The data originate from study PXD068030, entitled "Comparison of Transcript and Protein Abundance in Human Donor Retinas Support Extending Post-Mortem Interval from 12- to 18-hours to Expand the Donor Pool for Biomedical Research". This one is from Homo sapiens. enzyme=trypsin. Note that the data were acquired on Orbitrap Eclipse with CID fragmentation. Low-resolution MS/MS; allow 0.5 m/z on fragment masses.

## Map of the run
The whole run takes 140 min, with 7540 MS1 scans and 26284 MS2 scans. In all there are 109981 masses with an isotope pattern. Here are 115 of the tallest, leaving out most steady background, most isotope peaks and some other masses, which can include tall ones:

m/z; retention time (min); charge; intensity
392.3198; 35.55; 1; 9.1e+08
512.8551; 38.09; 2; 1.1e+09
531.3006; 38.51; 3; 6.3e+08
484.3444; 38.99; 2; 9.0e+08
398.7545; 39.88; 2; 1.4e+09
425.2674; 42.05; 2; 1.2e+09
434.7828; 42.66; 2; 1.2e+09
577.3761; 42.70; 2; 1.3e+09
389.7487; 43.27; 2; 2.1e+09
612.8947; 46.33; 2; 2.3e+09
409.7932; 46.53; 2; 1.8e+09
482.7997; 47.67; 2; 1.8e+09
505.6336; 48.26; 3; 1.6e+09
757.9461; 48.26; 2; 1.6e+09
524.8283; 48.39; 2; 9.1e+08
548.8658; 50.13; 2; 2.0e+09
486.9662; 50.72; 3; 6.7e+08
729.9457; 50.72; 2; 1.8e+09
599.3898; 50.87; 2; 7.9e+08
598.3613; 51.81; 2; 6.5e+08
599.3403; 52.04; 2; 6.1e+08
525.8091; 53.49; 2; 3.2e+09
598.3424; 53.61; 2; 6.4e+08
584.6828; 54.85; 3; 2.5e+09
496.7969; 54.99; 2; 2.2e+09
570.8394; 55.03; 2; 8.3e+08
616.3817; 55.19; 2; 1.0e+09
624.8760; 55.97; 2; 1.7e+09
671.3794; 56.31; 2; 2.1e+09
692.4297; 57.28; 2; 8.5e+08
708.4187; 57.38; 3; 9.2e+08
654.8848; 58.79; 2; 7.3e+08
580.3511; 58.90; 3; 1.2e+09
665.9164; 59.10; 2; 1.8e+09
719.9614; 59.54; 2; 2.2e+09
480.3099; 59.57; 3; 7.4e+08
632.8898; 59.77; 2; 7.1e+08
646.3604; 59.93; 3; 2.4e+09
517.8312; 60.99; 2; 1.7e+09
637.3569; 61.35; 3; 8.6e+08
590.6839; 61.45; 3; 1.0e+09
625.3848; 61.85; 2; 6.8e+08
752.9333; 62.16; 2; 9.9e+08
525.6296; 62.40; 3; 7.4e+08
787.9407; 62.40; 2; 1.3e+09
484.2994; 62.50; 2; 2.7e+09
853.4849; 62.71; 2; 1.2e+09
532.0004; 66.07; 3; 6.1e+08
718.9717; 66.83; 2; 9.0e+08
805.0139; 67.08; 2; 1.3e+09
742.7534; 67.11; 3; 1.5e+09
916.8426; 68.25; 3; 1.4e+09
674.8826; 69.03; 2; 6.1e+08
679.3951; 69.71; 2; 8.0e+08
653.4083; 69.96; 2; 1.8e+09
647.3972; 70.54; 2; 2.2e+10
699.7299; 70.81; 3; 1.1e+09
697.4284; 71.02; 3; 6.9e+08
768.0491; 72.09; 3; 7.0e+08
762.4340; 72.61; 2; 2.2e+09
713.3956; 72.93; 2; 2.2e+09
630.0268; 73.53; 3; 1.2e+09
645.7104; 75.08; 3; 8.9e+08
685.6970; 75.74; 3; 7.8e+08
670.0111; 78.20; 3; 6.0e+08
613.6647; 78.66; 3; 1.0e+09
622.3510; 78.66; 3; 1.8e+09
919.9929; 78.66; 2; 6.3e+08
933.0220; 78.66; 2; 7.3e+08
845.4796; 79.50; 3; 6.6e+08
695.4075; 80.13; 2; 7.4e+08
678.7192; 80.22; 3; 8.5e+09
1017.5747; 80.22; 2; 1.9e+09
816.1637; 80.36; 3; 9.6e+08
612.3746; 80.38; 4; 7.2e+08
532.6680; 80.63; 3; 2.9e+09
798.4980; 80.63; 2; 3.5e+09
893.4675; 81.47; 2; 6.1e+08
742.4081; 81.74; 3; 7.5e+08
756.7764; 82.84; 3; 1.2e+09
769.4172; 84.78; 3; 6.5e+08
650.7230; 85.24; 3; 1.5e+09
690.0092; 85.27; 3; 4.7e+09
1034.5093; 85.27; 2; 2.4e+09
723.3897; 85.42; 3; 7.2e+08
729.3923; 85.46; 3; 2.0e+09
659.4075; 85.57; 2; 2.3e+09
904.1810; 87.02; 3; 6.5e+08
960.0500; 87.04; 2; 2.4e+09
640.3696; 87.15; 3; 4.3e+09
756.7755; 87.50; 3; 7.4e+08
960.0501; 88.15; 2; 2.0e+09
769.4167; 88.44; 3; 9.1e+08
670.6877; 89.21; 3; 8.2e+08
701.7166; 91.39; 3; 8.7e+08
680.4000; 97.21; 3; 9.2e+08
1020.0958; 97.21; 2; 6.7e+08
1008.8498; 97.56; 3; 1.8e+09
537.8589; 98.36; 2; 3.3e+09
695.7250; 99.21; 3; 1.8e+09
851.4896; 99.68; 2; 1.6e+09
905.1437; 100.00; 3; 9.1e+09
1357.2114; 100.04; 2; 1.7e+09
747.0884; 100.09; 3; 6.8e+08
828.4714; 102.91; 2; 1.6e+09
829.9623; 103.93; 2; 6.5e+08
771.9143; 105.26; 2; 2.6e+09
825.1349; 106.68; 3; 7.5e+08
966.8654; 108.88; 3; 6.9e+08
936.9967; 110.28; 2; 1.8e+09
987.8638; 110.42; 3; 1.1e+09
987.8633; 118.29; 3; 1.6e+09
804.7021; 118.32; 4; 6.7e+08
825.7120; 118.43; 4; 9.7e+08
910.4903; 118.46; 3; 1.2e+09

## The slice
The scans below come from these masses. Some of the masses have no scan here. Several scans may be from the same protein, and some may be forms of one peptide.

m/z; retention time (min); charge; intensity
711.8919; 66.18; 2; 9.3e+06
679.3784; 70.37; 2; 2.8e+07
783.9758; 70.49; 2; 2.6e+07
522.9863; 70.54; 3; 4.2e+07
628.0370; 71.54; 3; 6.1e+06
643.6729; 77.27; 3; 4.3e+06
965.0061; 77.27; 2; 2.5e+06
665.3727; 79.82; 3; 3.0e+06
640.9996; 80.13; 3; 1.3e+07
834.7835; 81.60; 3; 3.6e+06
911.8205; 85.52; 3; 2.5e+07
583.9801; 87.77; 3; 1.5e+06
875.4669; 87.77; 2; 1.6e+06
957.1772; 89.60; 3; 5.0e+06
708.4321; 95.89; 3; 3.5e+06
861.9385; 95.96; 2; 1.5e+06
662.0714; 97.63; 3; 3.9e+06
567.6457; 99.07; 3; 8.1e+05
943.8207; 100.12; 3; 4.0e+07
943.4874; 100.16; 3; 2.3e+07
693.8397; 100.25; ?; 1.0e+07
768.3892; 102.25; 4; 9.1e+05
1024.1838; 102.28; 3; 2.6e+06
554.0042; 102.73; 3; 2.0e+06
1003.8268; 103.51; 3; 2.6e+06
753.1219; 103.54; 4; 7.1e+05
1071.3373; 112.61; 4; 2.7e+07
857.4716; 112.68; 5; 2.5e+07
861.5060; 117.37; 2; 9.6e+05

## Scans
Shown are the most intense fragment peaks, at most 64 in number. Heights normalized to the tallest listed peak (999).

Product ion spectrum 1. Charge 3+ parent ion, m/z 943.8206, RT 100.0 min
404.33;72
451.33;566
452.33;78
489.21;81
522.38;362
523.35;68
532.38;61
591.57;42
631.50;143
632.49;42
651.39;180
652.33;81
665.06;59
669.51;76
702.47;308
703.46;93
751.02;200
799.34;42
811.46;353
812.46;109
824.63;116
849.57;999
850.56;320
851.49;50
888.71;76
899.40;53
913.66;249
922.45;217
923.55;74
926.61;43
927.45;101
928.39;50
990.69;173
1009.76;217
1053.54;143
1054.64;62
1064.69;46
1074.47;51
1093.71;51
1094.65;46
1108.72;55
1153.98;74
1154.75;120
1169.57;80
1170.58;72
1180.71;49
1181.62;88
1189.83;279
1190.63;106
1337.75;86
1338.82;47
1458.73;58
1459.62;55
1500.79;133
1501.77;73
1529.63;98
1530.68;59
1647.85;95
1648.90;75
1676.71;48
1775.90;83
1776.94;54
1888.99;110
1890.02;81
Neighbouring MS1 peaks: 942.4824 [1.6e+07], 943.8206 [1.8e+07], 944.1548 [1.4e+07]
Fragment ions: 451.33 [y1+ +K[TMTpro]]; 522.38 [y2+ +A]; 651.39 [y3+ +E]; 811.46 [y4+ +C[Carbamidomethyl]]; 1053.54 [y6+ +IE]; 1181.62 [y7+ +Q]; 591.57 [y7++]; 665.06 [y8++ +F]; 990.69 [y13++]; 404.33 [b1+ +[TMTpro]-V]; 532.38 [b2+ +Q]; 631.50 [b3+ +V]; 702.47 [b4+ +A]; 849.57 [b5+ +F]; 1093.71 [b7+ +PF]; 1337.75 [b9+ +DE]; 669.51 [b9++]; 1500.79 [b10+ +Y]; 751.02 [b10++]; 1647.85 [b11+ +F]; 824.63 [b11++]; 1775.90 [b12+ +Q]; 888.71 [b12++]; 1888.99 [b13+ +I]; 1009.76 [b14++ +E]; 1153.98 [b16++ +C[Carbamidomethyl]E]; 1189.83 [b17++ +A]; 922.45 [y5-H2O+]; 452.33 [y1+ iso1]; 523.35 [y2+ iso1]; 632.49 [b3+ iso1]; 652.33 [y3+ iso1]; 703.46 [b4+ iso1]; 812.46 [y4+ iso1]; 850.56 [b5+ iso1]; 1054.64 [y6+ iso1]; 1338.82 [b9+ iso1]; 1501.77 [b10+ iso1]; 1648.90 [b11+ iso1]; 1776.94 [b12+ iso1]; 1890.02 [b13+ iso1]
Putative peptide: [TMTpro]-VQVAFPFDEYFQIEC[Carbamidomethyl]EAK[TMTpro] as its M+1 isotope, high, 99%
Protein: Neural cell adhesion molecule L1-like protein (CHL1, O00533)

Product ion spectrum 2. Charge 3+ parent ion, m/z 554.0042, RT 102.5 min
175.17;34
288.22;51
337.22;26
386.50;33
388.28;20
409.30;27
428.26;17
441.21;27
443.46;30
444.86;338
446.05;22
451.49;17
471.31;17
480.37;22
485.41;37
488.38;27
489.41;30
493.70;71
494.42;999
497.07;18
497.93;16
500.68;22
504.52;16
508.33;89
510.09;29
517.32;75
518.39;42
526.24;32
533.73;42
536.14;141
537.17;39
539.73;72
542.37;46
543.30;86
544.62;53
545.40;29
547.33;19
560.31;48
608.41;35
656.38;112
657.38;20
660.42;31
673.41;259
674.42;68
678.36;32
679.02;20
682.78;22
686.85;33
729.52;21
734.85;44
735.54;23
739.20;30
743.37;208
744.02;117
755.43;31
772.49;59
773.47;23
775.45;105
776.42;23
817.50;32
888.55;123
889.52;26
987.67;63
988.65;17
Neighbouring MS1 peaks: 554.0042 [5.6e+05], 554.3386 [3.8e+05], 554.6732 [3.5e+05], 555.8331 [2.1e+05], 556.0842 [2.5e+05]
Fragment ions: 175.17 [y1+ +R]; 288.22 [y2+ +I]; 560.31 [y4+ +DR[Deamidated]]; 673.41 [y5+ +L]; 337.22 [y5++]; 772.49 [y6+ +V]; 443.46 [y7++ +L]; 547.33 [b2+ +[TMTpro]-EI]; 660.42 [b3+ +I]; 775.45 [b4+ +D]; 888.55 [b5+ +L]; 444.86 [b5++]; 987.67 [b6+ +V]; 494.42 [b6++]; 608.41 [b8++ +LD]; 743.37 [b10++ +R[Deamidated]I]; 543.30 [y4-NH3+]; 656.38 [y5-NH3+]; 657.38 [y5-NH3+ iso1]; 674.42 [y5+ iso1]; 773.47 [y6+ iso1]; 776.42 [b4+ iso1]; 889.52 [b5+ iso1]; 988.65 [b6+ iso1]
Putative peptide: [TMTpro]-EIIDLVLDR[Deamidated]IR, fairly high, 90%
Protein: Tubulin alpha-1A chain (TUBA1A, Q71U36) (or a close relative)

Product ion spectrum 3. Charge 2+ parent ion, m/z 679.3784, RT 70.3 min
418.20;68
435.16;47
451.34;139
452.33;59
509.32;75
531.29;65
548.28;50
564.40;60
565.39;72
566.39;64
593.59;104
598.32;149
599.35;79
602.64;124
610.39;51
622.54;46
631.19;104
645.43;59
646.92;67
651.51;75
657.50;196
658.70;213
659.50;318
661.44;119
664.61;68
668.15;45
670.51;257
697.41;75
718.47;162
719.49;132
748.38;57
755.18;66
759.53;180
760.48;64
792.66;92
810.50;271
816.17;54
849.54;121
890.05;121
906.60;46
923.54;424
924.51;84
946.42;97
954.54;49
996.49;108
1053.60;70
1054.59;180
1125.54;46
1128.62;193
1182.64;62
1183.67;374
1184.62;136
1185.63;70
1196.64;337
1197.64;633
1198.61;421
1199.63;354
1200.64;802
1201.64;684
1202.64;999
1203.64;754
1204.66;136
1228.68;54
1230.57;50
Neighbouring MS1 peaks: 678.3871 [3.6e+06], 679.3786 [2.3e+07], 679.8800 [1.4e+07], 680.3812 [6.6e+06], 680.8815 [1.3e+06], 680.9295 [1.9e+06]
Fragment ions: 435.16 [y3+ +MER]; 548.28 [y4+ +L]; 661.44 [y5+ +L]; 748.38 [y6+ +S]; 849.54 [y7+ +T]; 996.49 [y8+ +F]; 509.32 [b2+ +[TMTpro]-GF]; 610.39 [b3+ +T]; 697.41 [b4+ +S]; 810.50 [b5+ +L]; 923.54 [b6+ +L]; 1054.59 [b7+ +M]; 1183.67 [b8+ +E]; 418.20 [y3-NH3+]; 531.29 [y4-NH3+]; 670.51 [precursor-H2O++]; 924.51 [b6+ iso1]; 1184.62 [b8+ iso1]
Putative peptide: [TMTpro]-GFTSLLMER, high, 99%
Protein: Tubulin alpha-1A chain (TUBA1A, Q71U36) (or a close relative)

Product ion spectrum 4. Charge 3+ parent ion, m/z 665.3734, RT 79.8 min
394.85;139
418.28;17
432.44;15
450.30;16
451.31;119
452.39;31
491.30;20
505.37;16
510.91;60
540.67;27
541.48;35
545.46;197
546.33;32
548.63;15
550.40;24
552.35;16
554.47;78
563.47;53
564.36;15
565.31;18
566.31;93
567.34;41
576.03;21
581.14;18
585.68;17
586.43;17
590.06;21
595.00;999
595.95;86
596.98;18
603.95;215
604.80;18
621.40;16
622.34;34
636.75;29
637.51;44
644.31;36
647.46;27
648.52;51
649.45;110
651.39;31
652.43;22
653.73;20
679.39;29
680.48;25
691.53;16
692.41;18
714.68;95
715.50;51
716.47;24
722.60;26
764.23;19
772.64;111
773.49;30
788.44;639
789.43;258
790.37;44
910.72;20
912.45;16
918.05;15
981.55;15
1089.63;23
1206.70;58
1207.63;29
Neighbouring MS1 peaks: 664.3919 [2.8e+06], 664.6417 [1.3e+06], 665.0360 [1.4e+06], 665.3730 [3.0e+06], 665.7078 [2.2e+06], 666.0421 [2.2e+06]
Fragment ions: 563.47 [y4+]; 788.44 [y7+ +PGA]; 394.85 [y7++]; 554.47 [b7++]; 1206.70 [b8+ +V]; 603.95 [b8++]; 910.72 [b14++]; 648.52 [b3-H2O+]; 649.45 [b3-NH3+]; 1089.63 [b7-H2O+]; 595.00 [b8-H2O++]; 545.46 [b7-H2O++ or y4-H2O+]; 564.36 [y4+ iso1]; 789.43 [y7+ iso1]; 1207.63 [b8+ iso1]
Putative peptide: [TMTpro]-LTFPEQSVPGALQFR, fairly high, 90%
Protein: 2'-5'-oligoadenylate synthase 3 (OAS3, Q9Y6K5)

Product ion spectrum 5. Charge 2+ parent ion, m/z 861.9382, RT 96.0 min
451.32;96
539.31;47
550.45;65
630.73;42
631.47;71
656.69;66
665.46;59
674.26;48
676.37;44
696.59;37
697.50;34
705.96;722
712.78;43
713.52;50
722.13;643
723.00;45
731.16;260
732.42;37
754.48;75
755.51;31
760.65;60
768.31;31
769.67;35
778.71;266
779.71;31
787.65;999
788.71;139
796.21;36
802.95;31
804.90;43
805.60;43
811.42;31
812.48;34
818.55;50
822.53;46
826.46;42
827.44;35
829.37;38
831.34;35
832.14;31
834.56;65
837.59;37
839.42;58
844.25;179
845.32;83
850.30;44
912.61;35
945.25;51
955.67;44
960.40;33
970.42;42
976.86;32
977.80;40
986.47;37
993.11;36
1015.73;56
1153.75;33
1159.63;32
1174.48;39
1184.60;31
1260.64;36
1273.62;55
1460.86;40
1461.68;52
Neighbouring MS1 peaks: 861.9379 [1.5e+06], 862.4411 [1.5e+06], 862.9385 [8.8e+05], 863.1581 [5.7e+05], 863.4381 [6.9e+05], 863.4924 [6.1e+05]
Fragment ions: 768.31 [y7+]; 1184.60 [y13+]; 539.31 [b2+ +[TMTpro]-SF]; 811.42 [b6+]; 955.67 [b8+ +GS]; 1159.63 [b10+ +GF]; 1260.64 [b11+ +T]; 1460.86 [b13+ +SL]
Putative peptide: [TMTpro]-SFGGGTGSGFTSLLM, medium, 80%
Protein: Tubulin alpha-1A chain (TUBA1A, Q71U36) (or a close relative), if the peptide is right

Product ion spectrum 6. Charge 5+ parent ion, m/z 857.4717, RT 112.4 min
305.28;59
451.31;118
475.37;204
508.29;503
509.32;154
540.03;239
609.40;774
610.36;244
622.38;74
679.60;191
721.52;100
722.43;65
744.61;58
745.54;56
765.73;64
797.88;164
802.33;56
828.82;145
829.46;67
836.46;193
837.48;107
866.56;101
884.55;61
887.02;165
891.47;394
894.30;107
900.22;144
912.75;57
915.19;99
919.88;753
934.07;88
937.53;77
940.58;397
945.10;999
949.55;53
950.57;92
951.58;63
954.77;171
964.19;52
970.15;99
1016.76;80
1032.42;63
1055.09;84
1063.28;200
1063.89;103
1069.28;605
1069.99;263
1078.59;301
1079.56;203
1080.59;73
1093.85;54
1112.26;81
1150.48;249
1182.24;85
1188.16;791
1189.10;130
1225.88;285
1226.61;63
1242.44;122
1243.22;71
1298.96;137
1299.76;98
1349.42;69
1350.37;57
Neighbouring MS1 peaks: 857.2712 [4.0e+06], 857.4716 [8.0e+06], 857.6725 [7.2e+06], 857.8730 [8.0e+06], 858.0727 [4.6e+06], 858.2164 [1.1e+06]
Fragment ions: 451.31 [y1+ +K[TMTpro]]; 508.29 [y2+ +G]; 609.40 [y3+ +T]; 305.28 [y3++]; 765.73 [y17+++]; 1225.88 [y18++ +R]; 475.37 [b2+ +[TMTpro]-AV]; 622.38 [b3+ +F]; 721.52 [b4+ +V]; 836.46 [b5+ +D]; 949.55 [b6+ +L]; 1078.59 [b7+ +E]; 540.03 [b7++]; 1063.89 [b25+++]; 509.32 [y2+ iso1]; 610.36 [y3+ iso1]; 837.48 [b5+ iso1]; 1079.56 [b7+ iso1]
Putative peptide: [TMTpro]-AVFVDLEPTVIDEVRTGTYRQLFHPEQ[Deamidated]LITGK[TMTpro] as its M+2 isotope, low, 60%; else [TMTpro]-AVFVDLEPTVIDEVRTGTYRQ[Deamidated]LFHPEQLITGK[TMTpro] as its M+2 isotope, very low, 15%; else [TMTpro]-AVFVDLEPTVIDEVRTGTYRQLFHPEQLITGK[TMTpro] as its M+3 isotope, very low, 10%
Protein: Tubulin alpha-1A chain (TUBA1A, Q71U36) (or a close relative)

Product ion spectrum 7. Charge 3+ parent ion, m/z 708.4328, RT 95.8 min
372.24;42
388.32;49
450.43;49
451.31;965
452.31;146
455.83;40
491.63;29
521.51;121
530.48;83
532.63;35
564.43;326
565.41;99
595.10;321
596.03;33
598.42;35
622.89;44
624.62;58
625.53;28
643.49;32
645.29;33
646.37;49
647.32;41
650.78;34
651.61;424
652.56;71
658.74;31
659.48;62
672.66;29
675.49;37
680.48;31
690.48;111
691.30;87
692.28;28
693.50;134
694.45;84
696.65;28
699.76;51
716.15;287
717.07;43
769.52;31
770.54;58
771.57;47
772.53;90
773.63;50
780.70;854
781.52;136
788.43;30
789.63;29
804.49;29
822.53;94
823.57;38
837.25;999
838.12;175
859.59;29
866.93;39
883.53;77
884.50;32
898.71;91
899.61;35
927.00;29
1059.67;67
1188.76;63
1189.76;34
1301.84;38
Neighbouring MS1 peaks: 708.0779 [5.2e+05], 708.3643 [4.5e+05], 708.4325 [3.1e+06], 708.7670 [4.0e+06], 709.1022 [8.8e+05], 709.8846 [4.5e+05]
Fragment ions: 451.31 [y1+ +K[TMTpro]]; 564.43 [y2+ +L]; 693.50 [y3+ +E]; 822.53 [y4+ +E]; 659.48 [b4+]; 772.53 [b5+ +L]; 859.59 [b6+ +S]; 1059.67 [b8+ +SI]; 530.48 [b8++]; 1188.76 [b9+ +E]; 595.10 [b9++]; 1301.84 [b10+ +L]; 651.61 [b10++]; 716.15 [b11++ +E]; 780.70 [b12++ +E]; 837.25 [b13++ +L]; 675.49 [y3-H2O+]; 804.49 [y4-H2O+]; 521.51 [b8-H2O++]; 452.31 [y1+ iso1]; 565.41 [y2+ iso1]; 773.63 [b5+ iso1]; 823.57 [y4+ iso1]; 1189.76 [b9+ iso1]
Putative peptide: [TMTpro]-GALLLSSIELEELK[TMTpro], high, 99%
Protein: Golgin subfamily B member 1 (GOLGB1, Q14789)

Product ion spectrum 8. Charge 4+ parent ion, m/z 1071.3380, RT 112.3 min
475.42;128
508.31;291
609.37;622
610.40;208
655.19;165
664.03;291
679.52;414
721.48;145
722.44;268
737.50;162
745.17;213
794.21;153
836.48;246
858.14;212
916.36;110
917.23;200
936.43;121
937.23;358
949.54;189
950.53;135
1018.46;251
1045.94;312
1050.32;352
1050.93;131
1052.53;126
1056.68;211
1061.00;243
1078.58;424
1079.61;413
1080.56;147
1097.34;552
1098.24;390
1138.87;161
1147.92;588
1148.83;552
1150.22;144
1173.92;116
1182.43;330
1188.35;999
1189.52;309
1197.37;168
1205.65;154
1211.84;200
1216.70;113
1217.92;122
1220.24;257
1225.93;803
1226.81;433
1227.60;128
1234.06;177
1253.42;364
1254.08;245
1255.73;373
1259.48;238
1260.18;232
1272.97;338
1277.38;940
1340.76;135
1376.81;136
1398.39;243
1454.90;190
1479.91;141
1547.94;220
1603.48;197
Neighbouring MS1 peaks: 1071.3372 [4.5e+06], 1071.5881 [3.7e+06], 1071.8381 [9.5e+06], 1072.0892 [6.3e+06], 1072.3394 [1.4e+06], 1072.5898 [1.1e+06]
Fragment ions: 508.31 [y2+ +GK[TMTpro]]; 609.37 [y3+ +T]; 722.44 [y4+ +I]; 664.03 [y9++]; 737.50 [y10++ +F]; 794.21 [y11++ +L]; 1097.34 [y16++]; 1147.92 [y17++ +T]; 1225.93 [y18++ +R]; 721.48 [b4+]; 836.48 [b5+ +D]; 949.54 [b6+ +L]; 1078.58 [b7+ +E]; 1205.65 [b19++]; 1216.70 [y18-H2O++]; 475.42 [b2+ or b6++]; 610.40 [y3+ iso1]; 950.53 [b6+ iso1]
Putative peptide: [TMTpro]-AVFVDLEPTVIDEVRTGTYRQ[Deamidated]LFHPEQLITGK[TMTpro] as its M+1 isotope, medium, 65%; else [TMTpro]-AVFVDLEPTVIDEVRTGTYRQLFHPEQLITGK[TMTpro] as its M+2 isotope, very low, 15%; else [TMTpro]-AVFVDLEPTVIDEVRTGTYRQLFHPEQ[Deamidated]LITGK[TMTpro] as its M+1 isotope, very low, 10%
Protein: Tubulin alpha-1A chain (TUBA1A, Q71U36) (or a close relative)

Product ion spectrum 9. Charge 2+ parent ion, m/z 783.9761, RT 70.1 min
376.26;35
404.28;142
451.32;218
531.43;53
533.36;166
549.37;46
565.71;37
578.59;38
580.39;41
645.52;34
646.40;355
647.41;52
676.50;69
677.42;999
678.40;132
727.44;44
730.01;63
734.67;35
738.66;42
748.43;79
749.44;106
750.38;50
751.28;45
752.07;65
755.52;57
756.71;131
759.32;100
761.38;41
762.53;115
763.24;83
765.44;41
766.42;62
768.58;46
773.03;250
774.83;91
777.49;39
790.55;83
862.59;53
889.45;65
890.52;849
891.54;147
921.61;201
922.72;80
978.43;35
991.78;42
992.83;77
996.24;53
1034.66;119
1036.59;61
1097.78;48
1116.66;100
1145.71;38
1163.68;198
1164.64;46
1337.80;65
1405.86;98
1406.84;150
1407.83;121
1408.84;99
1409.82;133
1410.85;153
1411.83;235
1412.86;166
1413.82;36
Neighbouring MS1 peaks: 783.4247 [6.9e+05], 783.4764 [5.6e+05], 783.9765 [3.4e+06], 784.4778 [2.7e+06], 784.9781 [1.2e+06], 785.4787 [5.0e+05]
Fragment ions: 451.32 [y1+ +K[TMTpro]]; 580.39 [y2+ +E]; 677.42 [y3+ +P]; 790.55 [y4+ +L]; 921.61 [y5+ +M]; 1034.66 [y6+ +L]; 1163.68 [y7+ +E]; 404.28 [b1+ +[TMTpro]-V]; 533.36 [b2+ +E]; 646.40 [b3+ +L]; 777.49 [b4+ +M]; 890.52 [b5+ +L]; 1116.66 [b7+ +PE]; 1145.71 [y7-H2O+]; 376.26 [a1+]; 749.44 [a4+]; 862.59 [a5+]; 774.83 [precursor-H2O++]; 647.41 [b3+ iso1]; 678.40 [y3+ iso1]; 891.54 [b5+ iso1]; 922.72 [y5+ iso1]; 1164.64 [y7+ iso1]
Putative peptide: [TMTpro]-VELMLPEK[TMTpro], high, 99%
Protein: Mitochondrial pyruvate carrier 2 (MPC2, O95563)

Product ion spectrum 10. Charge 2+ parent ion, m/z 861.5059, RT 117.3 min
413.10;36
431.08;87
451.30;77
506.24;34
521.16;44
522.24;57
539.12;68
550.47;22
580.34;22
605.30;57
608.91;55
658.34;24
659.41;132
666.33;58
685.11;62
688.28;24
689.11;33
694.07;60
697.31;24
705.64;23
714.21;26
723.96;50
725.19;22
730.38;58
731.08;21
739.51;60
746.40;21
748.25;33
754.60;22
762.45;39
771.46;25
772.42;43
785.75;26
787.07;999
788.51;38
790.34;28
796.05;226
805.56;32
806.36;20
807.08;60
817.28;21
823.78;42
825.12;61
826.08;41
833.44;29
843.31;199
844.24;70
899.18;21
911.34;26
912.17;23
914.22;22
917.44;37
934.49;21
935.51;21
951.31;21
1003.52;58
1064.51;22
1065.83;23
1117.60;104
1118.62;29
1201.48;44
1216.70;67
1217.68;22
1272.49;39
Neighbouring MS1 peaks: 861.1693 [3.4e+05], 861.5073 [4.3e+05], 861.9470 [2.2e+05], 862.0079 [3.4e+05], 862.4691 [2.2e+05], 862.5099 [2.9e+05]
Fragment ions: 506.24 [y4+]; 605.30 [y5+ +V]; 805.56 [y7+ +TV]; 917.44 [b6+]; 1117.60 [b8+ +TV]; 1216.70 [b9+ +V]; 806.36 [y7+ iso1]; 1118.62 [b8+ iso1]
Putative peptide: [TMTpro]-VTLADITVVC[Carbamidomethyl]TLL, low, 60%
Protein: Elongation factor 1-gamma (EEF1G, P26641), if the peptide is right

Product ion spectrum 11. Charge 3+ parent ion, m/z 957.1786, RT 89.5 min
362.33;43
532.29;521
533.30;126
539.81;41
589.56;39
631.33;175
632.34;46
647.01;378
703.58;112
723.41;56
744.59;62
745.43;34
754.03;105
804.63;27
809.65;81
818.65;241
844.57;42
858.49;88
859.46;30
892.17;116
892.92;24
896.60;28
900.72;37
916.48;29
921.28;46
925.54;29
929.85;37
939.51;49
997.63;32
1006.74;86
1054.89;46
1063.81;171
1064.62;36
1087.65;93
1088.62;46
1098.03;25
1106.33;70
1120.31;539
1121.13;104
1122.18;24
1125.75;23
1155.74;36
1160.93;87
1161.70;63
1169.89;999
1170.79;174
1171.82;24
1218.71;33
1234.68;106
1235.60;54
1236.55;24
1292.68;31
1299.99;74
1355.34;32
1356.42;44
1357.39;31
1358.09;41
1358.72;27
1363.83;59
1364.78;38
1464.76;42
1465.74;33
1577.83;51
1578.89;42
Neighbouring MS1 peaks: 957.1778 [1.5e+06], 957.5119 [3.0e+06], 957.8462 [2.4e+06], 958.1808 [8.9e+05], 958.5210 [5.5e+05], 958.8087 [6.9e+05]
Fragment ions: 532.29 [y4+]; 631.33 [y5+ +V]; 744.59 [y6+ +L]; 858.49 [y7+ +N]; 1087.65 [y9+ +QT]; 1234.68 [y10+ +F]; 1363.83 [y11+ +E]; 1464.76 [y12+ +T]; 1577.83 [y13+ +L]; 896.60 [y15++ +VD]; 723.41 [b3+ +[TMTpro]-RFD]; 362.33 [b3++]; 539.81 [b7++]; 1292.68 [b9+ +VD]; 647.01 [b9++]; 703.58 [b10++ +L]; 754.03 [b11++ +T]; 818.65 [b12++ +E]; 892.17 [b13++ +F]; 1006.74 [b15++ +QT]; 1063.81 [b16++ +N]; 1120.31 [b17++ +L]; 1169.89 [b18++ +V]; 809.65 [b12-H2O++]; 997.63 [b15-H2O++]; 1160.93 [b18-H2O++]; 533.30 [y4+ iso1]; 632.34 [y5+ iso1]; 745.43 [y6+ iso1]; 859.46 [y7+ iso1]; 1088.62 [y9+ iso1]; 1235.60 [y10+ iso1]; 1364.78 [y11+ iso1]; 1465.74 [y12+ iso1]; 1578.89 [y13+ iso1]
Putative peptide: [TMTpro]-RFDGALNVDLTEFQTNLVPYPR, high, 99%
Protein: Tubulin alpha-1A chain (TUBA1A, Q71U36) (or a close relative)

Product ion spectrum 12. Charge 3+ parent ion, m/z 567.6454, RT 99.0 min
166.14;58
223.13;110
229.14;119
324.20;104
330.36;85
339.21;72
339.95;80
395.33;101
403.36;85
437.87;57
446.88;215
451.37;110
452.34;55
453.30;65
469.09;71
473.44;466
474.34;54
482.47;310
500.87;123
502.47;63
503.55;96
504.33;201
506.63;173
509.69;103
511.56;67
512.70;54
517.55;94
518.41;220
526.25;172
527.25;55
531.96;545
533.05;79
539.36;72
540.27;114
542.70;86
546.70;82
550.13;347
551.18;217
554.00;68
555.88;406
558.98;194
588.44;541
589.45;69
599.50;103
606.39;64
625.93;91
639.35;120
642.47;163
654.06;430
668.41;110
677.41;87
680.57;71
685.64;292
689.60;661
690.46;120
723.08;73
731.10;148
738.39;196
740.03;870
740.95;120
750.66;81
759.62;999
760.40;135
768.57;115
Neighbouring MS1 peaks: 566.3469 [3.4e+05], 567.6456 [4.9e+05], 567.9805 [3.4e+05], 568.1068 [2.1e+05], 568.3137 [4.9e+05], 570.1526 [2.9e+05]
Fragment ions: 166.14 [y1+ +F]; 223.13 [y2+ +G]; 324.20 [y3+ +T]; 395.33 [y4+ +A]; 526.25 [y5+ +M]; 639.35 [y6+ +L]; 738.39 [y7+ +V]; 606.39 [b3+ +[TMTpro]-LST]; 677.41 [b4+ +A]; 482.47 [b7++ +QSA]; 531.96 [b8++ +V]; 588.44 [b9++ +L]; 654.06 [b10++ +M]; 689.60 [b11++ +A]; 740.03 [b12++ +T]; 768.57 [b13++ +G]; 473.44 [b7-H2O++]; 680.57 [b11-H2O++]; 731.10 [b12-H2O++]; 759.62 [b13-H2O++]; 527.25 [y5+ iso1]
Putative peptide: [TMTpro]-LSTAQSAVLMATGF, fairly high, 90%
Protein: Mitochondrial pyruvate carrier 2 (MPC2, O95563)

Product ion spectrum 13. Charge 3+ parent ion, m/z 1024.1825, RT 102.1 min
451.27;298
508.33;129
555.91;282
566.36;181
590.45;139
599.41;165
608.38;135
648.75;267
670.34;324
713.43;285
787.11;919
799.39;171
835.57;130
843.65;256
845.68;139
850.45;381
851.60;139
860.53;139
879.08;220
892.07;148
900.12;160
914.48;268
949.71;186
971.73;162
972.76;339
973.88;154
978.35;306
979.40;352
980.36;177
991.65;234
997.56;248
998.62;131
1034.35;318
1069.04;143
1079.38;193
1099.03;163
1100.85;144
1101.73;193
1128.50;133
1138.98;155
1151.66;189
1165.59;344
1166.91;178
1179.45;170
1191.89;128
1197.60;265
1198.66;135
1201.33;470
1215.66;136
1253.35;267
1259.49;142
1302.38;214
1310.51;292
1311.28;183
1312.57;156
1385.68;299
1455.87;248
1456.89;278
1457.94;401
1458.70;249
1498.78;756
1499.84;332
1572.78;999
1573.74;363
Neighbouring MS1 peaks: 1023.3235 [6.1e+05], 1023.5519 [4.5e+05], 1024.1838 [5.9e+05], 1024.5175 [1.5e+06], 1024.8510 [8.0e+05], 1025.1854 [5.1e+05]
Fragment ions: 451.27 [y1+ +K[TMTpro]]; 566.36 [y2+ +D]; 713.43 [y3+ +F]; 850.45 [y4+ +H]; 979.40 [y5+ +E]; 1165.59 [y6+ +W]; 1312.57 [y7+ +F]; 1572.78 [y9+ +PY]; 787.11 [y9++]; 843.65 [y10++ +L]; 879.08 [y11++ +A]; 1079.38 [y15++]; 1201.33 [y17++ +ED]; 1302.38 [y19++ +SN[Deamidated]]; 670.34 [b3+ +[TMTpro]-YSN[Deamidated]]; 799.39 [b4+ +E]; 914.48 [b5+ +D]; 1128.50 [b7+ +TL]; 1215.66 [b8+ +S]; 1385.68 [b10+ +VA]; 1498.78 [b11+ +L]; 1179.45 [b17++]; 1253.35 [b18++ +F]; 1310.51 [b19++ +D]; 1197.60 [b8-H2O+]; 851.60 [y4+ iso1]; 980.36 [y5+ iso1]; 1198.66 [b8-H2O+ iso1]; 1499.84 [b11+ iso1]; 1573.74 [y9+ iso1]
Putative peptide: [TMTpro]-YSN[Deamidated]EDTLSVALPYFWEHFDK[TMTpro], fairly high, 95%
Protein: Elongation factor 1-gamma (EEF1G, P26641)

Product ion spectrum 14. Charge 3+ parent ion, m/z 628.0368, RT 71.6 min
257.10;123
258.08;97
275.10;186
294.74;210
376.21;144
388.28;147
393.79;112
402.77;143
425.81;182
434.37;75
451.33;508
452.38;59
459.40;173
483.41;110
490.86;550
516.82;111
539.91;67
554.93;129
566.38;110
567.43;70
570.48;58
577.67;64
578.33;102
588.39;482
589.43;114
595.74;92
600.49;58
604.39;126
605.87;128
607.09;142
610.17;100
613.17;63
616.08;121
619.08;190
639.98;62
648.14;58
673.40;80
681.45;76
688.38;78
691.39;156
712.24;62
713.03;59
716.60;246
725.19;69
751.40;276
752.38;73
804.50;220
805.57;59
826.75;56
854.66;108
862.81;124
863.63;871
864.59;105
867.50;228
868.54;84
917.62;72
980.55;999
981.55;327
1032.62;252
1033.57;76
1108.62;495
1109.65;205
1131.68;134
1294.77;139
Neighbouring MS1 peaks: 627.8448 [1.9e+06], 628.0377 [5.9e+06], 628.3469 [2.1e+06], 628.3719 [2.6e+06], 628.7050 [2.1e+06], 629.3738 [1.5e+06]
Fragment ions: 451.33 [y1+ +K[TMTpro]]; 588.39 [y2+ +H]; 294.74 [y2++]; 751.40 [y3+ +Y]; 425.81 [y4++ +V]; 483.41 [y5++ +D]; 539.91 [y6++ +I]; 639.98 [y8++ +SI]; 604.39 [b3+ +[TMTpro]-ALN[Deamidated]]; 691.39 [b4+ +S]; 804.50 [b5+ +I]; 402.77 [b5++]; 917.62 [b6+ +I]; 459.40 [b6++]; 1032.62 [b7+ +D]; 516.82 [b7++]; 1131.68 [b8+ +V]; 566.38 [b8++]; 1294.77 [b9+ +Y]; 648.14 [b9++]; 716.60 [b10++ +H]; 434.37 [y1-NH3+]; 570.48 [y2-H2O+]; 688.38 [y9-H2O++]; 673.40 [b4-H2O+]; 393.79 [b5-H2O++]; 376.21 [b1+ or y3++]; 452.38 [y1+ iso1]; 589.43 [y2+ iso1]; 752.38 [y3+ iso1]; 805.57 [b5+ iso1]; 1033.57 [b7+ iso1]
Putative peptide: [TMTpro]-ALN[Deamidated]SIIDVYHK[TMTpro], fairly high, 95%
Protein: Protein S100-A8 (S100A8, P05109)

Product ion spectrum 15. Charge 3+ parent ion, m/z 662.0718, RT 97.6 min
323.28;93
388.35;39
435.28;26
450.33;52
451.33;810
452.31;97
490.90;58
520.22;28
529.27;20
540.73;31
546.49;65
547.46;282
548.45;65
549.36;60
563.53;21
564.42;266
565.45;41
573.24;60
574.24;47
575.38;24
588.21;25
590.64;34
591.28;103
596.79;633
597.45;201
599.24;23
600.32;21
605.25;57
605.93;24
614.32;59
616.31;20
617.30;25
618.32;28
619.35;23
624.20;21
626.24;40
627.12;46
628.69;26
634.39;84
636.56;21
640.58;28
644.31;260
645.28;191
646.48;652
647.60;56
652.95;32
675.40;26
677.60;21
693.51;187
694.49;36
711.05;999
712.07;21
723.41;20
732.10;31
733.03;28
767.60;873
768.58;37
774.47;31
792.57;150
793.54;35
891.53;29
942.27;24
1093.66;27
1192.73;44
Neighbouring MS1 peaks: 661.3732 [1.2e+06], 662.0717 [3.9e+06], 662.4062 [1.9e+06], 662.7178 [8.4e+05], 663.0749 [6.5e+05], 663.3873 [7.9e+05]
Fragment ions: 451.33 [y1+ +K[TMTpro]]; 564.42 [y2+ +L]; 693.51 [y3+ +E]; 792.57 [y4+ +V]; 891.53 [y5+ +V]; 723.41 [b4+]; 490.90 [b6++ +EQ]; 1093.66 [b7+ +L]; 1192.73 [b8+ +V]; 596.79 [b8++]; 646.48 [b9++ +V]; 711.05 [b10++ +E]; 767.60 [b11++ +L]; 634.39 [b3-H2O+]; 547.46 [b7++ or y2-NH3+]; 452.31 [y1+ iso1]; 565.45 [y2+ iso1]; 694.49 [y3+ iso1]; 793.54 [y4+ iso1]
Putative peptide: [TMTpro]-LAYAEQLVVELK[TMTpro], high, 99%
Protein: Golgin subfamily B member 1 (GOLGB1, Q14789)

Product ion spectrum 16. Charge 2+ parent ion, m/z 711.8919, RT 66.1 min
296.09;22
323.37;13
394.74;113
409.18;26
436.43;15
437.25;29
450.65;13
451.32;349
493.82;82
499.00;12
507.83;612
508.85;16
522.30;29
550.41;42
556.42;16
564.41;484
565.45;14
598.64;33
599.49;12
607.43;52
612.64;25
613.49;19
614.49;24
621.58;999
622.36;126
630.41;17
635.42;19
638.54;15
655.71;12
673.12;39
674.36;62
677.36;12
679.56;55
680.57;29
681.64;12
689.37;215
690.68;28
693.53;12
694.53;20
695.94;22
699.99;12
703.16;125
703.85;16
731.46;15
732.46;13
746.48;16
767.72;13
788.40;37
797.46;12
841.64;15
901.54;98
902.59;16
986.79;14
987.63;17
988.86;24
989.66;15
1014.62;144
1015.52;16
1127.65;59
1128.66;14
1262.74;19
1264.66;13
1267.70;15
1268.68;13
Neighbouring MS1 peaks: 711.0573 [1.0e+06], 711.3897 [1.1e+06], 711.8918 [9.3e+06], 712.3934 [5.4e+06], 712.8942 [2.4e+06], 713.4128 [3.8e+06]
Fragment ions: 296.09 [y2+ +NY]; 409.18 [y3+ +L]; 522.30 [y4+ +L]; 674.36 [b3+ +[TMTpro]-MTH]; 788.40 [b4+ +N]; 394.74 [b4++]; 901.54 [b5+ +L]; 451.32 [b5++]; 1014.62 [b6+ +L]; 507.83 [b6++]; 1127.65 [b7+ +L]; 564.41 [b7++]; 621.58 [b8++ +N]; 703.16 [precursor-H2O++]; 902.59 [b5+ iso1]; 1015.52 [b6+ iso1]; 1128.66 [b7+ iso1]
Putative peptide: [TMTpro]-MTHNLLLNY, high, 99%
Protein: Histone deacetylase 1 (HDAC1, Q13547) (or a close relative)

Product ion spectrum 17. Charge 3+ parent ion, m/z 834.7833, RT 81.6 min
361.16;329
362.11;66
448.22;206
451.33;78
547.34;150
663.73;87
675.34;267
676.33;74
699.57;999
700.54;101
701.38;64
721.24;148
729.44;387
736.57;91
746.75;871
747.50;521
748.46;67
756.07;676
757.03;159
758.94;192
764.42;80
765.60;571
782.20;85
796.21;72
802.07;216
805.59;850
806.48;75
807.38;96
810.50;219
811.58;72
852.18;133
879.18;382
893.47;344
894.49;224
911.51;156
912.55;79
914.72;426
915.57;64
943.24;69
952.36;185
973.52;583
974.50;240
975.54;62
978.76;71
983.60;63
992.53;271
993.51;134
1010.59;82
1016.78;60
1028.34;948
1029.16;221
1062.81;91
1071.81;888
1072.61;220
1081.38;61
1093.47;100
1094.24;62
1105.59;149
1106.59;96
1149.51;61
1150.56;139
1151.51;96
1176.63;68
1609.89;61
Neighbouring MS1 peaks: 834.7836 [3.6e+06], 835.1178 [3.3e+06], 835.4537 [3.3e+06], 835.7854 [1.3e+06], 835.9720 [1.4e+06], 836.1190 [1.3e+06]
Fragment ions: 361.16 [y3+ +GER]; 448.22 [y4+ +S]; 547.34 [y5+ +V]; 675.34 [y6+ +Q]; 893.47 [y8+ +FA]; 992.53 [y9+ +V]; 1105.59 [y10+ +I]; 1176.63 [y11+ +A]; 765.60 [y14++ +PQQ]; 810.50 [b5+]; 973.52 [b6+ +Y]; 699.57 [b10++]; 756.07 [b11++ +I]; 1609.89 [b12+ +V]; 805.59 [b12++]; 879.18 [b13++ +F]; 914.72 [b14++ +A]; 978.76 [b15++ +Q]; 1071.81 [b17++ +VS]; 1062.81 [b17-H2O++]; 1028.34 [b16++ or y18++]; 362.11 [y3+ iso1]; 676.33 [y6+ iso1]; 811.58 [b5+ iso1]; 894.49 [y8+ iso1]; 993.51 [y9+ iso1]; 1106.59 [y10+ iso1]
Putative peptide: [TMTpro]-AASLYYPQQAIVFAQVSGER, high, 99%
Protein: MICOS complex subunit MIC26 (APOO, Q9BUR5)

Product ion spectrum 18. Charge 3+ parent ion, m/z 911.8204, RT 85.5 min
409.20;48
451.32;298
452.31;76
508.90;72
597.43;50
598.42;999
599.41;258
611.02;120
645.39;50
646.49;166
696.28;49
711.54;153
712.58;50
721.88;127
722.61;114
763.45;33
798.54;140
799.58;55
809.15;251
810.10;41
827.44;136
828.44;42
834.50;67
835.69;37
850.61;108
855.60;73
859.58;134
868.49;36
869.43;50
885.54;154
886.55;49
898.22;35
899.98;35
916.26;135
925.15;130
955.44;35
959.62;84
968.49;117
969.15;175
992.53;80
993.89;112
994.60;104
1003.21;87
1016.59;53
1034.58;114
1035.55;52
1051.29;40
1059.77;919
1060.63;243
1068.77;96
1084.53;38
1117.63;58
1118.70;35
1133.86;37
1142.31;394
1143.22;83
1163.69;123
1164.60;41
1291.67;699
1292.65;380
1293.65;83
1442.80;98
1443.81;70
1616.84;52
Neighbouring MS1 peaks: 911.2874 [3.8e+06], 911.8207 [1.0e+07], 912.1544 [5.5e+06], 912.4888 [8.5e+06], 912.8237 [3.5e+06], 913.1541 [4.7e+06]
Fragment ions: 451.32 [y1+ +K[TMTpro]]; 598.42 [y2+ +F]; 711.54 [y3+ +L]; 798.54 [y4+ +S]; 885.54 [y5+ +S]; 508.90 [y6++ +M]; 1117.63 [y7+ +T]; 1442.80 [y10+ +PEV]; 721.88 [y10++]; 763.45 [b4+]; 834.50 [b5+ +A]; 1034.58 [b7+ +SI]; 1163.69 [b8+ +E]; 611.02 [b9++ +G]; 1291.67 [b10+ +A]; 646.49 [b10++]; 1616.84 [b13+ +PEV]; 809.15 [b13++]; 859.58 [b14++ +T]; 925.15 [b15++ +M]; 968.49 [b16++ +S]; 1068.77 [b18++ +SL]; 1142.31 [b19++ +F]; 868.49 [y5-NH3+]; 916.26 [b15-H2O++]; 959.62 [b16-H2O++]; 1003.21 [b17-H2O++]; 1059.77 [b18-H2O++]; 850.61 [y13++ or b14-H2O++]; 452.31 [y1+ iso1]; 599.41 [y2+ iso1]; 712.58 [y3+ iso1]; 799.58 [y4+ iso1]; 835.69 [b5+ iso1]; 886.55 [y5+ iso1]; 1035.55 [b7+ iso1]; 1118.70 [y7+ iso1]; 1164.60 [b8+ iso1]; 1292.65 [b10+ iso1]; 1443.81 [y10+ iso1]
Putative peptide: [TMTpro]-MQAQASIEGAPEVTMSSLFK[TMTpro], high, 99%
Protein: Mitochondrial adenyl nucleotide antiporter SLC25A25 (SLC25A25, Q6KCM7)

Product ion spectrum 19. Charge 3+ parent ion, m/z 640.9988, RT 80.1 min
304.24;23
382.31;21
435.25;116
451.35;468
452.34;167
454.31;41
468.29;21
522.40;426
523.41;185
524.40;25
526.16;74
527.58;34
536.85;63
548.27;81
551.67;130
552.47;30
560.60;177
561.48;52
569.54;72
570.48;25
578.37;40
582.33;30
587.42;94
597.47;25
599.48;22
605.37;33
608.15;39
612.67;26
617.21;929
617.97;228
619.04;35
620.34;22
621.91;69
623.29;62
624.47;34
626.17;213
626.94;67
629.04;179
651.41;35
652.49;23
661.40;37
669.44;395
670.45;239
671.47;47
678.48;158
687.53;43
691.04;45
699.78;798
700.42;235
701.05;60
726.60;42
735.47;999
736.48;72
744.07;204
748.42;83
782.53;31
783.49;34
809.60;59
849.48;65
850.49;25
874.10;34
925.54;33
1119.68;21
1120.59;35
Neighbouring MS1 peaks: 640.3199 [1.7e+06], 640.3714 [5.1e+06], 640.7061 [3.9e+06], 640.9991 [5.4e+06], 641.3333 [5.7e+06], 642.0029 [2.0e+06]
Against scan 3, this peptide measures about 563.23 Da heavier. The peaks in common include scan 3's y3+, y4+, y5+, y6+ and y7+.
Fragment ions: 304.24 [y2+ +ER]; 435.25 [y3+ +M]; 548.27 [y4+ +L]; 661.40 [y5+ +L]; 748.42 [y6+ +S]; 849.48 [y7+ +T]; 599.48 [y11++]; 735.47 [y15++]; 623.29 [b4+]; 925.54 [b8+]; 536.85 [b9++ +F]; 587.42 [b10++ +T]; 687.53 [b12++ +SL]; 744.07 [b13++ +L]; 809.60 [b14++ +M]; 874.10 [b15++ +E]; 669.44 [y13-H2O++]; 605.37 [b4-H2O+]; 678.48 [y13++ or b12-H2O++]; 624.47 [b4+ iso1]
Putative peptide: [TMTpro]-FGGGTGSGFTSLLMER, high, 99%
Protein: Tubulin alpha-1A chain (TUBA1A, Q71U36) (or a close relative)

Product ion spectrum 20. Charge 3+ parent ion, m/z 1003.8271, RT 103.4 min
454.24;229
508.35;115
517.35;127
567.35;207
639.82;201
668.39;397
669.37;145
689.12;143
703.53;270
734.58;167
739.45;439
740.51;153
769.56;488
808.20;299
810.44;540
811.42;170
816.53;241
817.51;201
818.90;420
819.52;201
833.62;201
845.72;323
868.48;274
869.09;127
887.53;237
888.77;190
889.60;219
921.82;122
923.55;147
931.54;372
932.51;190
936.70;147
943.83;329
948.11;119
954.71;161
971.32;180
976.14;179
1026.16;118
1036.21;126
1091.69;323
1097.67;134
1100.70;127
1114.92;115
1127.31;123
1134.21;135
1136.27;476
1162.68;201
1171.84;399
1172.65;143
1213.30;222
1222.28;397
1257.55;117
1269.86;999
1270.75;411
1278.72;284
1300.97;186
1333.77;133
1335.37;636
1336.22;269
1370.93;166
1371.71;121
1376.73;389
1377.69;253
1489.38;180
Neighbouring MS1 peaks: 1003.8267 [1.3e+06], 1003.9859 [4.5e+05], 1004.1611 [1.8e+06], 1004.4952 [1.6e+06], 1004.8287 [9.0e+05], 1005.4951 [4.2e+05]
Fragment ions: 454.24 [y4+]; 567.35 [y5+ +L]; 668.39 [y6+ +T]; 739.45 [y7+ +A]; 810.44 [y8+ +A]; 923.55 [y9+ +L]; 1257.55 [y12+ +C[Carbamidomethyl]SS]; 517.35 [b2+ +[TMTpro]-VL]; 703.53 [b3+ +W]; 816.53 [b4+ +L]; 887.53 [b5+ +A]; 1162.68 [b7+ +DC[Carbamidomethyl]]; 1376.73 [b9+ +DV]; 833.62 [b12++ +SDS]; 1100.70 [b17++]; 1136.27 [b18++ +A]; 1171.84 [b19++ +A]; 1222.28 [b20++ +T]; 1278.72 [b21++ +L]; 1335.37 [b22++ +L]; 1370.93 [b23++ +A]; 948.11 [b14-H2O++]; 1091.69 [b17-H2O++]; 1213.30 [b20-H2O++]; 1269.86 [b21-H2O++]; 1097.67 [y11+ or y21++]; 669.37 [y6+ iso1]; 740.51 [y7+ iso1]; 811.42 [y8+ iso1]; 1377.69 [b9+ iso1]
Putative peptide: [TMTpro]-VLWLADC[Carbamidomethyl]DVSDSSC[Carbamidomethyl]SSLAATLLANH, high, 99%
Protein: Ribonuclease inhibitor (RNH1, P13489)

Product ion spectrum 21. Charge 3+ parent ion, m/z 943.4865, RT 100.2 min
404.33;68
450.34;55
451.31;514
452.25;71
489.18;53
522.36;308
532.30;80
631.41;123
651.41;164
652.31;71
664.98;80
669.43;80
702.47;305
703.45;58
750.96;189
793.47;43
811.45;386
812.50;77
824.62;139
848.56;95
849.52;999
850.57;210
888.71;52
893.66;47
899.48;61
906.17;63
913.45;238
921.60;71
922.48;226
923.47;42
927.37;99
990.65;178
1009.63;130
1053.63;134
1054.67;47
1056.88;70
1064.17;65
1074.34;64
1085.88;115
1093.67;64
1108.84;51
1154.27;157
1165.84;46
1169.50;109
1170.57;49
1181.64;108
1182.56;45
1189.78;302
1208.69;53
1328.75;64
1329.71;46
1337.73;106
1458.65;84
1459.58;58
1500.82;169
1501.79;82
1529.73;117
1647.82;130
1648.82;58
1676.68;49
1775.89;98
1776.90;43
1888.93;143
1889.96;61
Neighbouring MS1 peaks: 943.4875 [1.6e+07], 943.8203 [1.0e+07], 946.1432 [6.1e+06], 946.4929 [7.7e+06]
Fragment ions: 451.31 [y1+ +K[TMTpro]]; 522.36 [y2+ +A]; 651.41 [y3+ +E]; 811.45 [y4+ +C[Carbamidomethyl]]; 1053.63 [y6+ +IE]; 1181.64 [y7+ +Q]; 1328.75 [y8+ +F]; 664.98 [y8++]; 990.65 [y13++]; 1064.17 [y14++ +F]; 404.33 [b1+ +[TMTpro]-V]; 532.30 [b2+ +Q]; 631.41 [b3+ +V]; 702.47 [b4+ +A]; 849.52 [b5+ +F]; 1093.67 [b7+ +PF]; 1208.69 [b8+ +D]; 1337.73 [b9+ +E]; 669.43 [b9++]; 1500.82 [b10+ +Y]; 750.96 [b10++]; 1647.82 [b11+ +F]; 824.62 [b11++]; 1775.89 [b12+ +Q]; 888.71 [b12++]; 1888.93 [b13+ +I]; 1009.63 [b14++ +E]; 1154.27 [b16++ +C[Carbamidomethyl]E]; 1189.78 [b17++ +A]; 793.47 [y4-H2O+]; 922.48 [y5-H2O+]; 452.25 [y1+ iso1]; 652.31 [y3+ iso1]; 703.45 [b4+ iso1]; 812.50 [y4+ iso1]; 850.57 [b5+ iso1]; 1054.67 [y6+ iso1]; 1182.56 [y7+ iso1]; 1329.71 [y8+ iso1]; 1501.79 [b10+ iso1]; 1648.82 [b11+ iso1]; 1776.90 [b12+ iso1]; 1889.96 [b13+ iso1]
Putative peptide: [TMTpro]-VQVAFPFDEYFQIEC[Carbamidomethyl]EAK[TMTpro], high, 99%
Protein: Neural cell adhesion molecule L1-like protein (CHL1, O00533)

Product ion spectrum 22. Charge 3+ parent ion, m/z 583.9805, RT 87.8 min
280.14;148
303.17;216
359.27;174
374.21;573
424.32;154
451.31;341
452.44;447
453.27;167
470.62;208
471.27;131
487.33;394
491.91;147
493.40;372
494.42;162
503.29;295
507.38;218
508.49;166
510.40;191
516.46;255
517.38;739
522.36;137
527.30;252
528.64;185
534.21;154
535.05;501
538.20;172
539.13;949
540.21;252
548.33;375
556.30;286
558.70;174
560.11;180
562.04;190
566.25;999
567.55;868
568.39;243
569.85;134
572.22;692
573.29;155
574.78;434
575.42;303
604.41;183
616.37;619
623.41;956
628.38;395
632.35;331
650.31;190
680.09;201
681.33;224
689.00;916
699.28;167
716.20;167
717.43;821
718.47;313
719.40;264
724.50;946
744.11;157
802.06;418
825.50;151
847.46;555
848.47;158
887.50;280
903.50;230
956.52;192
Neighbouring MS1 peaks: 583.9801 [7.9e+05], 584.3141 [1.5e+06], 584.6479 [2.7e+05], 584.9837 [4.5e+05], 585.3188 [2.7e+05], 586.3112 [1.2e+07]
Fragment ions: 303.17 [y2+ +QR]; 374.21 [y3+ +A]; 487.33 [y4+ +L]; 616.37 [y5+ +E]; 717.43 [y6+ +T]; 359.27 [y6++]; 903.50 [y7+ +W]; 452.44 [y7++]; 516.46 [y8++ +Q]; 604.41 [b2+ +[TMTpro]-WL]; 847.46 [b4+ +DQ]; 517.38 [b5++ +W]; 632.35 [b7++ +TE]; 689.00 [b8++ +L]; 724.50 [b9++ +A]; 623.41 [b7-H2O++]; 718.47 [y6+ iso1]; 848.47 [b4+ iso1]
Putative peptide: [TMTpro]-WLDQWTELAQR, high, 99%
Protein: Neurofibromin (NF1, P21359)

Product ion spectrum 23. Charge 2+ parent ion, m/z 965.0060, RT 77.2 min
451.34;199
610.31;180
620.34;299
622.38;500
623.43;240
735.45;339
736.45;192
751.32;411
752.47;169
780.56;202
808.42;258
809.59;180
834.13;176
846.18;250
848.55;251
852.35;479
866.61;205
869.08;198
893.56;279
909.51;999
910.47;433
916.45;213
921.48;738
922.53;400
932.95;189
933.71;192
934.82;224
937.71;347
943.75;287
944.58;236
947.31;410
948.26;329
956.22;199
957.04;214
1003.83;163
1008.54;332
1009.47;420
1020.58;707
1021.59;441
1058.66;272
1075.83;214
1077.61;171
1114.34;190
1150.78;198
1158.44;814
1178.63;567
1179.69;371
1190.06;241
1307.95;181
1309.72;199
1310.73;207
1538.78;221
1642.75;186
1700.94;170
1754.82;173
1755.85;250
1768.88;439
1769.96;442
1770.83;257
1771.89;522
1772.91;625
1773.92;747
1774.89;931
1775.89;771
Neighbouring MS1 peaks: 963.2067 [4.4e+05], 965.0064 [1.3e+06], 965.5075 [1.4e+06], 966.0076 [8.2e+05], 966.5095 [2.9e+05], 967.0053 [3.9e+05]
Fragment ions: 852.35 [y7+]; 909.51 [y8+ +G]; 1008.54 [y9+ +V]; 1178.63 [y11+ +GI]; 1309.72 [y12+ +M]; 620.34 [b3+ +[TMTpro]-SNN]; 751.32 [b4+ +M]; 808.42 [b5+ +G]; 921.48 [b6+ +I]; 1020.58 [b7+ +V]; 1077.61 [b8+ +G]; 1754.82 [b14+]; 893.56 [a6+]; 956.22 [precursor-H2O++]; 752.47 [b4+ iso1]; 910.47 [y8+ iso1]; 922.53 [b6+ iso1]; 1021.59 [b7+ iso1]; 1179.69 [y11+ iso1]
Putative peptide: [TMTpro]-SNNMGIVGGFTQMIR, high, 99%
Protein: Mitochondrial adenyl nucleotide antiporter SLC25A25 (SLC25A25, Q6KCM7)

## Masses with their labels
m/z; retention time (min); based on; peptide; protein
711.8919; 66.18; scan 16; [TMTpro]-MTHNLLLNY; HDAC1 (or a close relative)
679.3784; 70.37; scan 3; [TMTpro]-GFTSLLMER; TUBA1A (or a close relative)
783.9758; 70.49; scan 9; [TMTpro]-VELMLPEK[TMTpro]; MPC2
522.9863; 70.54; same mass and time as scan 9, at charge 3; [TMTpro]-VELMLPEK[TMTpro]; MPC2
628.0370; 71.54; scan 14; [TMTpro]-ALN[Deamidated]SIIDVYHK[TMTpro]; S100A8
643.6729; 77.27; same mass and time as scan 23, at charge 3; [TMTpro]-SNNMGIVGGFTQMIR; SLC25A25
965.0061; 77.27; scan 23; [TMTpro]-SNNMGIVGGFTQMIR; SLC25A25
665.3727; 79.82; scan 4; [TMTpro]-LTFPEQSVPGALQFR; OAS3
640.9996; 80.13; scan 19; [TMTpro]-FGGGTGSGFTSLLMER; TUBA1A (or a close relative)
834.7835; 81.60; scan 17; [TMTpro]-AASLYYPQQAIVFAQVSGER; APOO
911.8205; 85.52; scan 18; [TMTpro]-MQAQASIEGAPEVTMSSLFK[TMTpro]; SLC25A25
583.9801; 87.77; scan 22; [TMTpro]-WLDQWTELAQR; NF1
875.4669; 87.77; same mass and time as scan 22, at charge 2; [TMTpro]-WLDQWTELAQR; NF1
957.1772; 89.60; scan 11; [TMTpro]-RFDGALNVDLTEFQTNLVPYPR; TUBA1A (or a close relative)
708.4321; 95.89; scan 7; [TMTpro]-GALLLSSIELEELK[TMTpro]; GOLGB1
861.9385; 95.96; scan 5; [TMTpro]-SFGGGTGSGFTSLLM (uncertain); TUBA1A (or a close relative), if the peptide is right
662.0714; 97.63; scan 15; [TMTpro]-LAYAEQLVVELK[TMTpro]; GOLGB1
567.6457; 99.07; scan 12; [TMTpro]-LSTAQSAVLMATGF; MPC2
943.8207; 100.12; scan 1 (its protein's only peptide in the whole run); [TMTpro]-VQVAFPFDEYFQIEC[Carbamidomethyl]EAK[TMTpro] as its M+1 isotope; CHL1 (rests on one peptide)
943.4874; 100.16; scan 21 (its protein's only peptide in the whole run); [TMTpro]-VQVAFPFDEYFQIEC[Carbamidomethyl]EAK[TMTpro]; CHL1 (rests on one peptide)
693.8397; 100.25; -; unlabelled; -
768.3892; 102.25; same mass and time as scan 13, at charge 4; [TMTpro]-YSN[Deamidated]EDTLSVALPYFWEHFDK[TMTpro]; EEF1G
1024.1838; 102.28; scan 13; [TMTpro]-YSN[Deamidated]EDTLSVALPYFWEHFDK[TMTpro]; EEF1G
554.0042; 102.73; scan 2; [TMTpro]-EIIDLVLDR[Deamidated]IR; TUBA1A (or a close relative)
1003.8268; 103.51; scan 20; [TMTpro]-VLWLADC[Carbamidomethyl]DVSDSSC[Carbamidomethyl]SSLAATLLANH; RNH1
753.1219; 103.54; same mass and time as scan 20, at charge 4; [TMTpro]-VLWLADC[Carbamidomethyl]DVSDSSC[Carbamidomethyl]SSLAATLLANH; RNH1
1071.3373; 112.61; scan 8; [TMTpro]-AVFVDLEPTVIDEVRTGTYRQ[Deamidated]LFHPEQLITGK[TMTpro] as its M+1 isotope (uncertain); TUBA1A (or a close relative)
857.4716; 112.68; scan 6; [TMTpro]-AVFVDLEPTVIDEVRTGTYRQLFHPEQ[Deamidated]LITGK[TMTpro] as its M+2 isotope (uncertain); TUBA1A (or a close relative)
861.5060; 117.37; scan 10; [TMTpro]-VTLADITVVC[Carbamidomethyl]TLL (uncertain); EEF1G, if the peptide is right

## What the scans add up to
- Scans 2, 3, 6, 8, 11 and 19: 5 peptides of Tubulin alpha-1A chain (TUBA1A, Q71U36). These scans cover residues 65-96, 113-123, 141-156 and 243-264 of its 451 residues. Each could also come from a close relative. Scan 5 may belong here too.
- Scans 7 and 15: 2 peptides of Golgin subfamily B member 1 (GOLGB1, Q14789). These scans cover residues 54-65 and 485-498 of its 3259 residues.
- Scans 9 and 12: 2 peptides of Mitochondrial pyruvate carrier 2 (MPC2, O95563). These scans cover residues 20-27 and 67-80 of its 127 residues.
- Scans 18 and 23: 2 peptides of Mitochondrial adenyl nucleotide antiporter SLC25A25 (SLC25A25, Q6KCM7). These scans cover residues 221-235 and 405-424 of its 469 residues.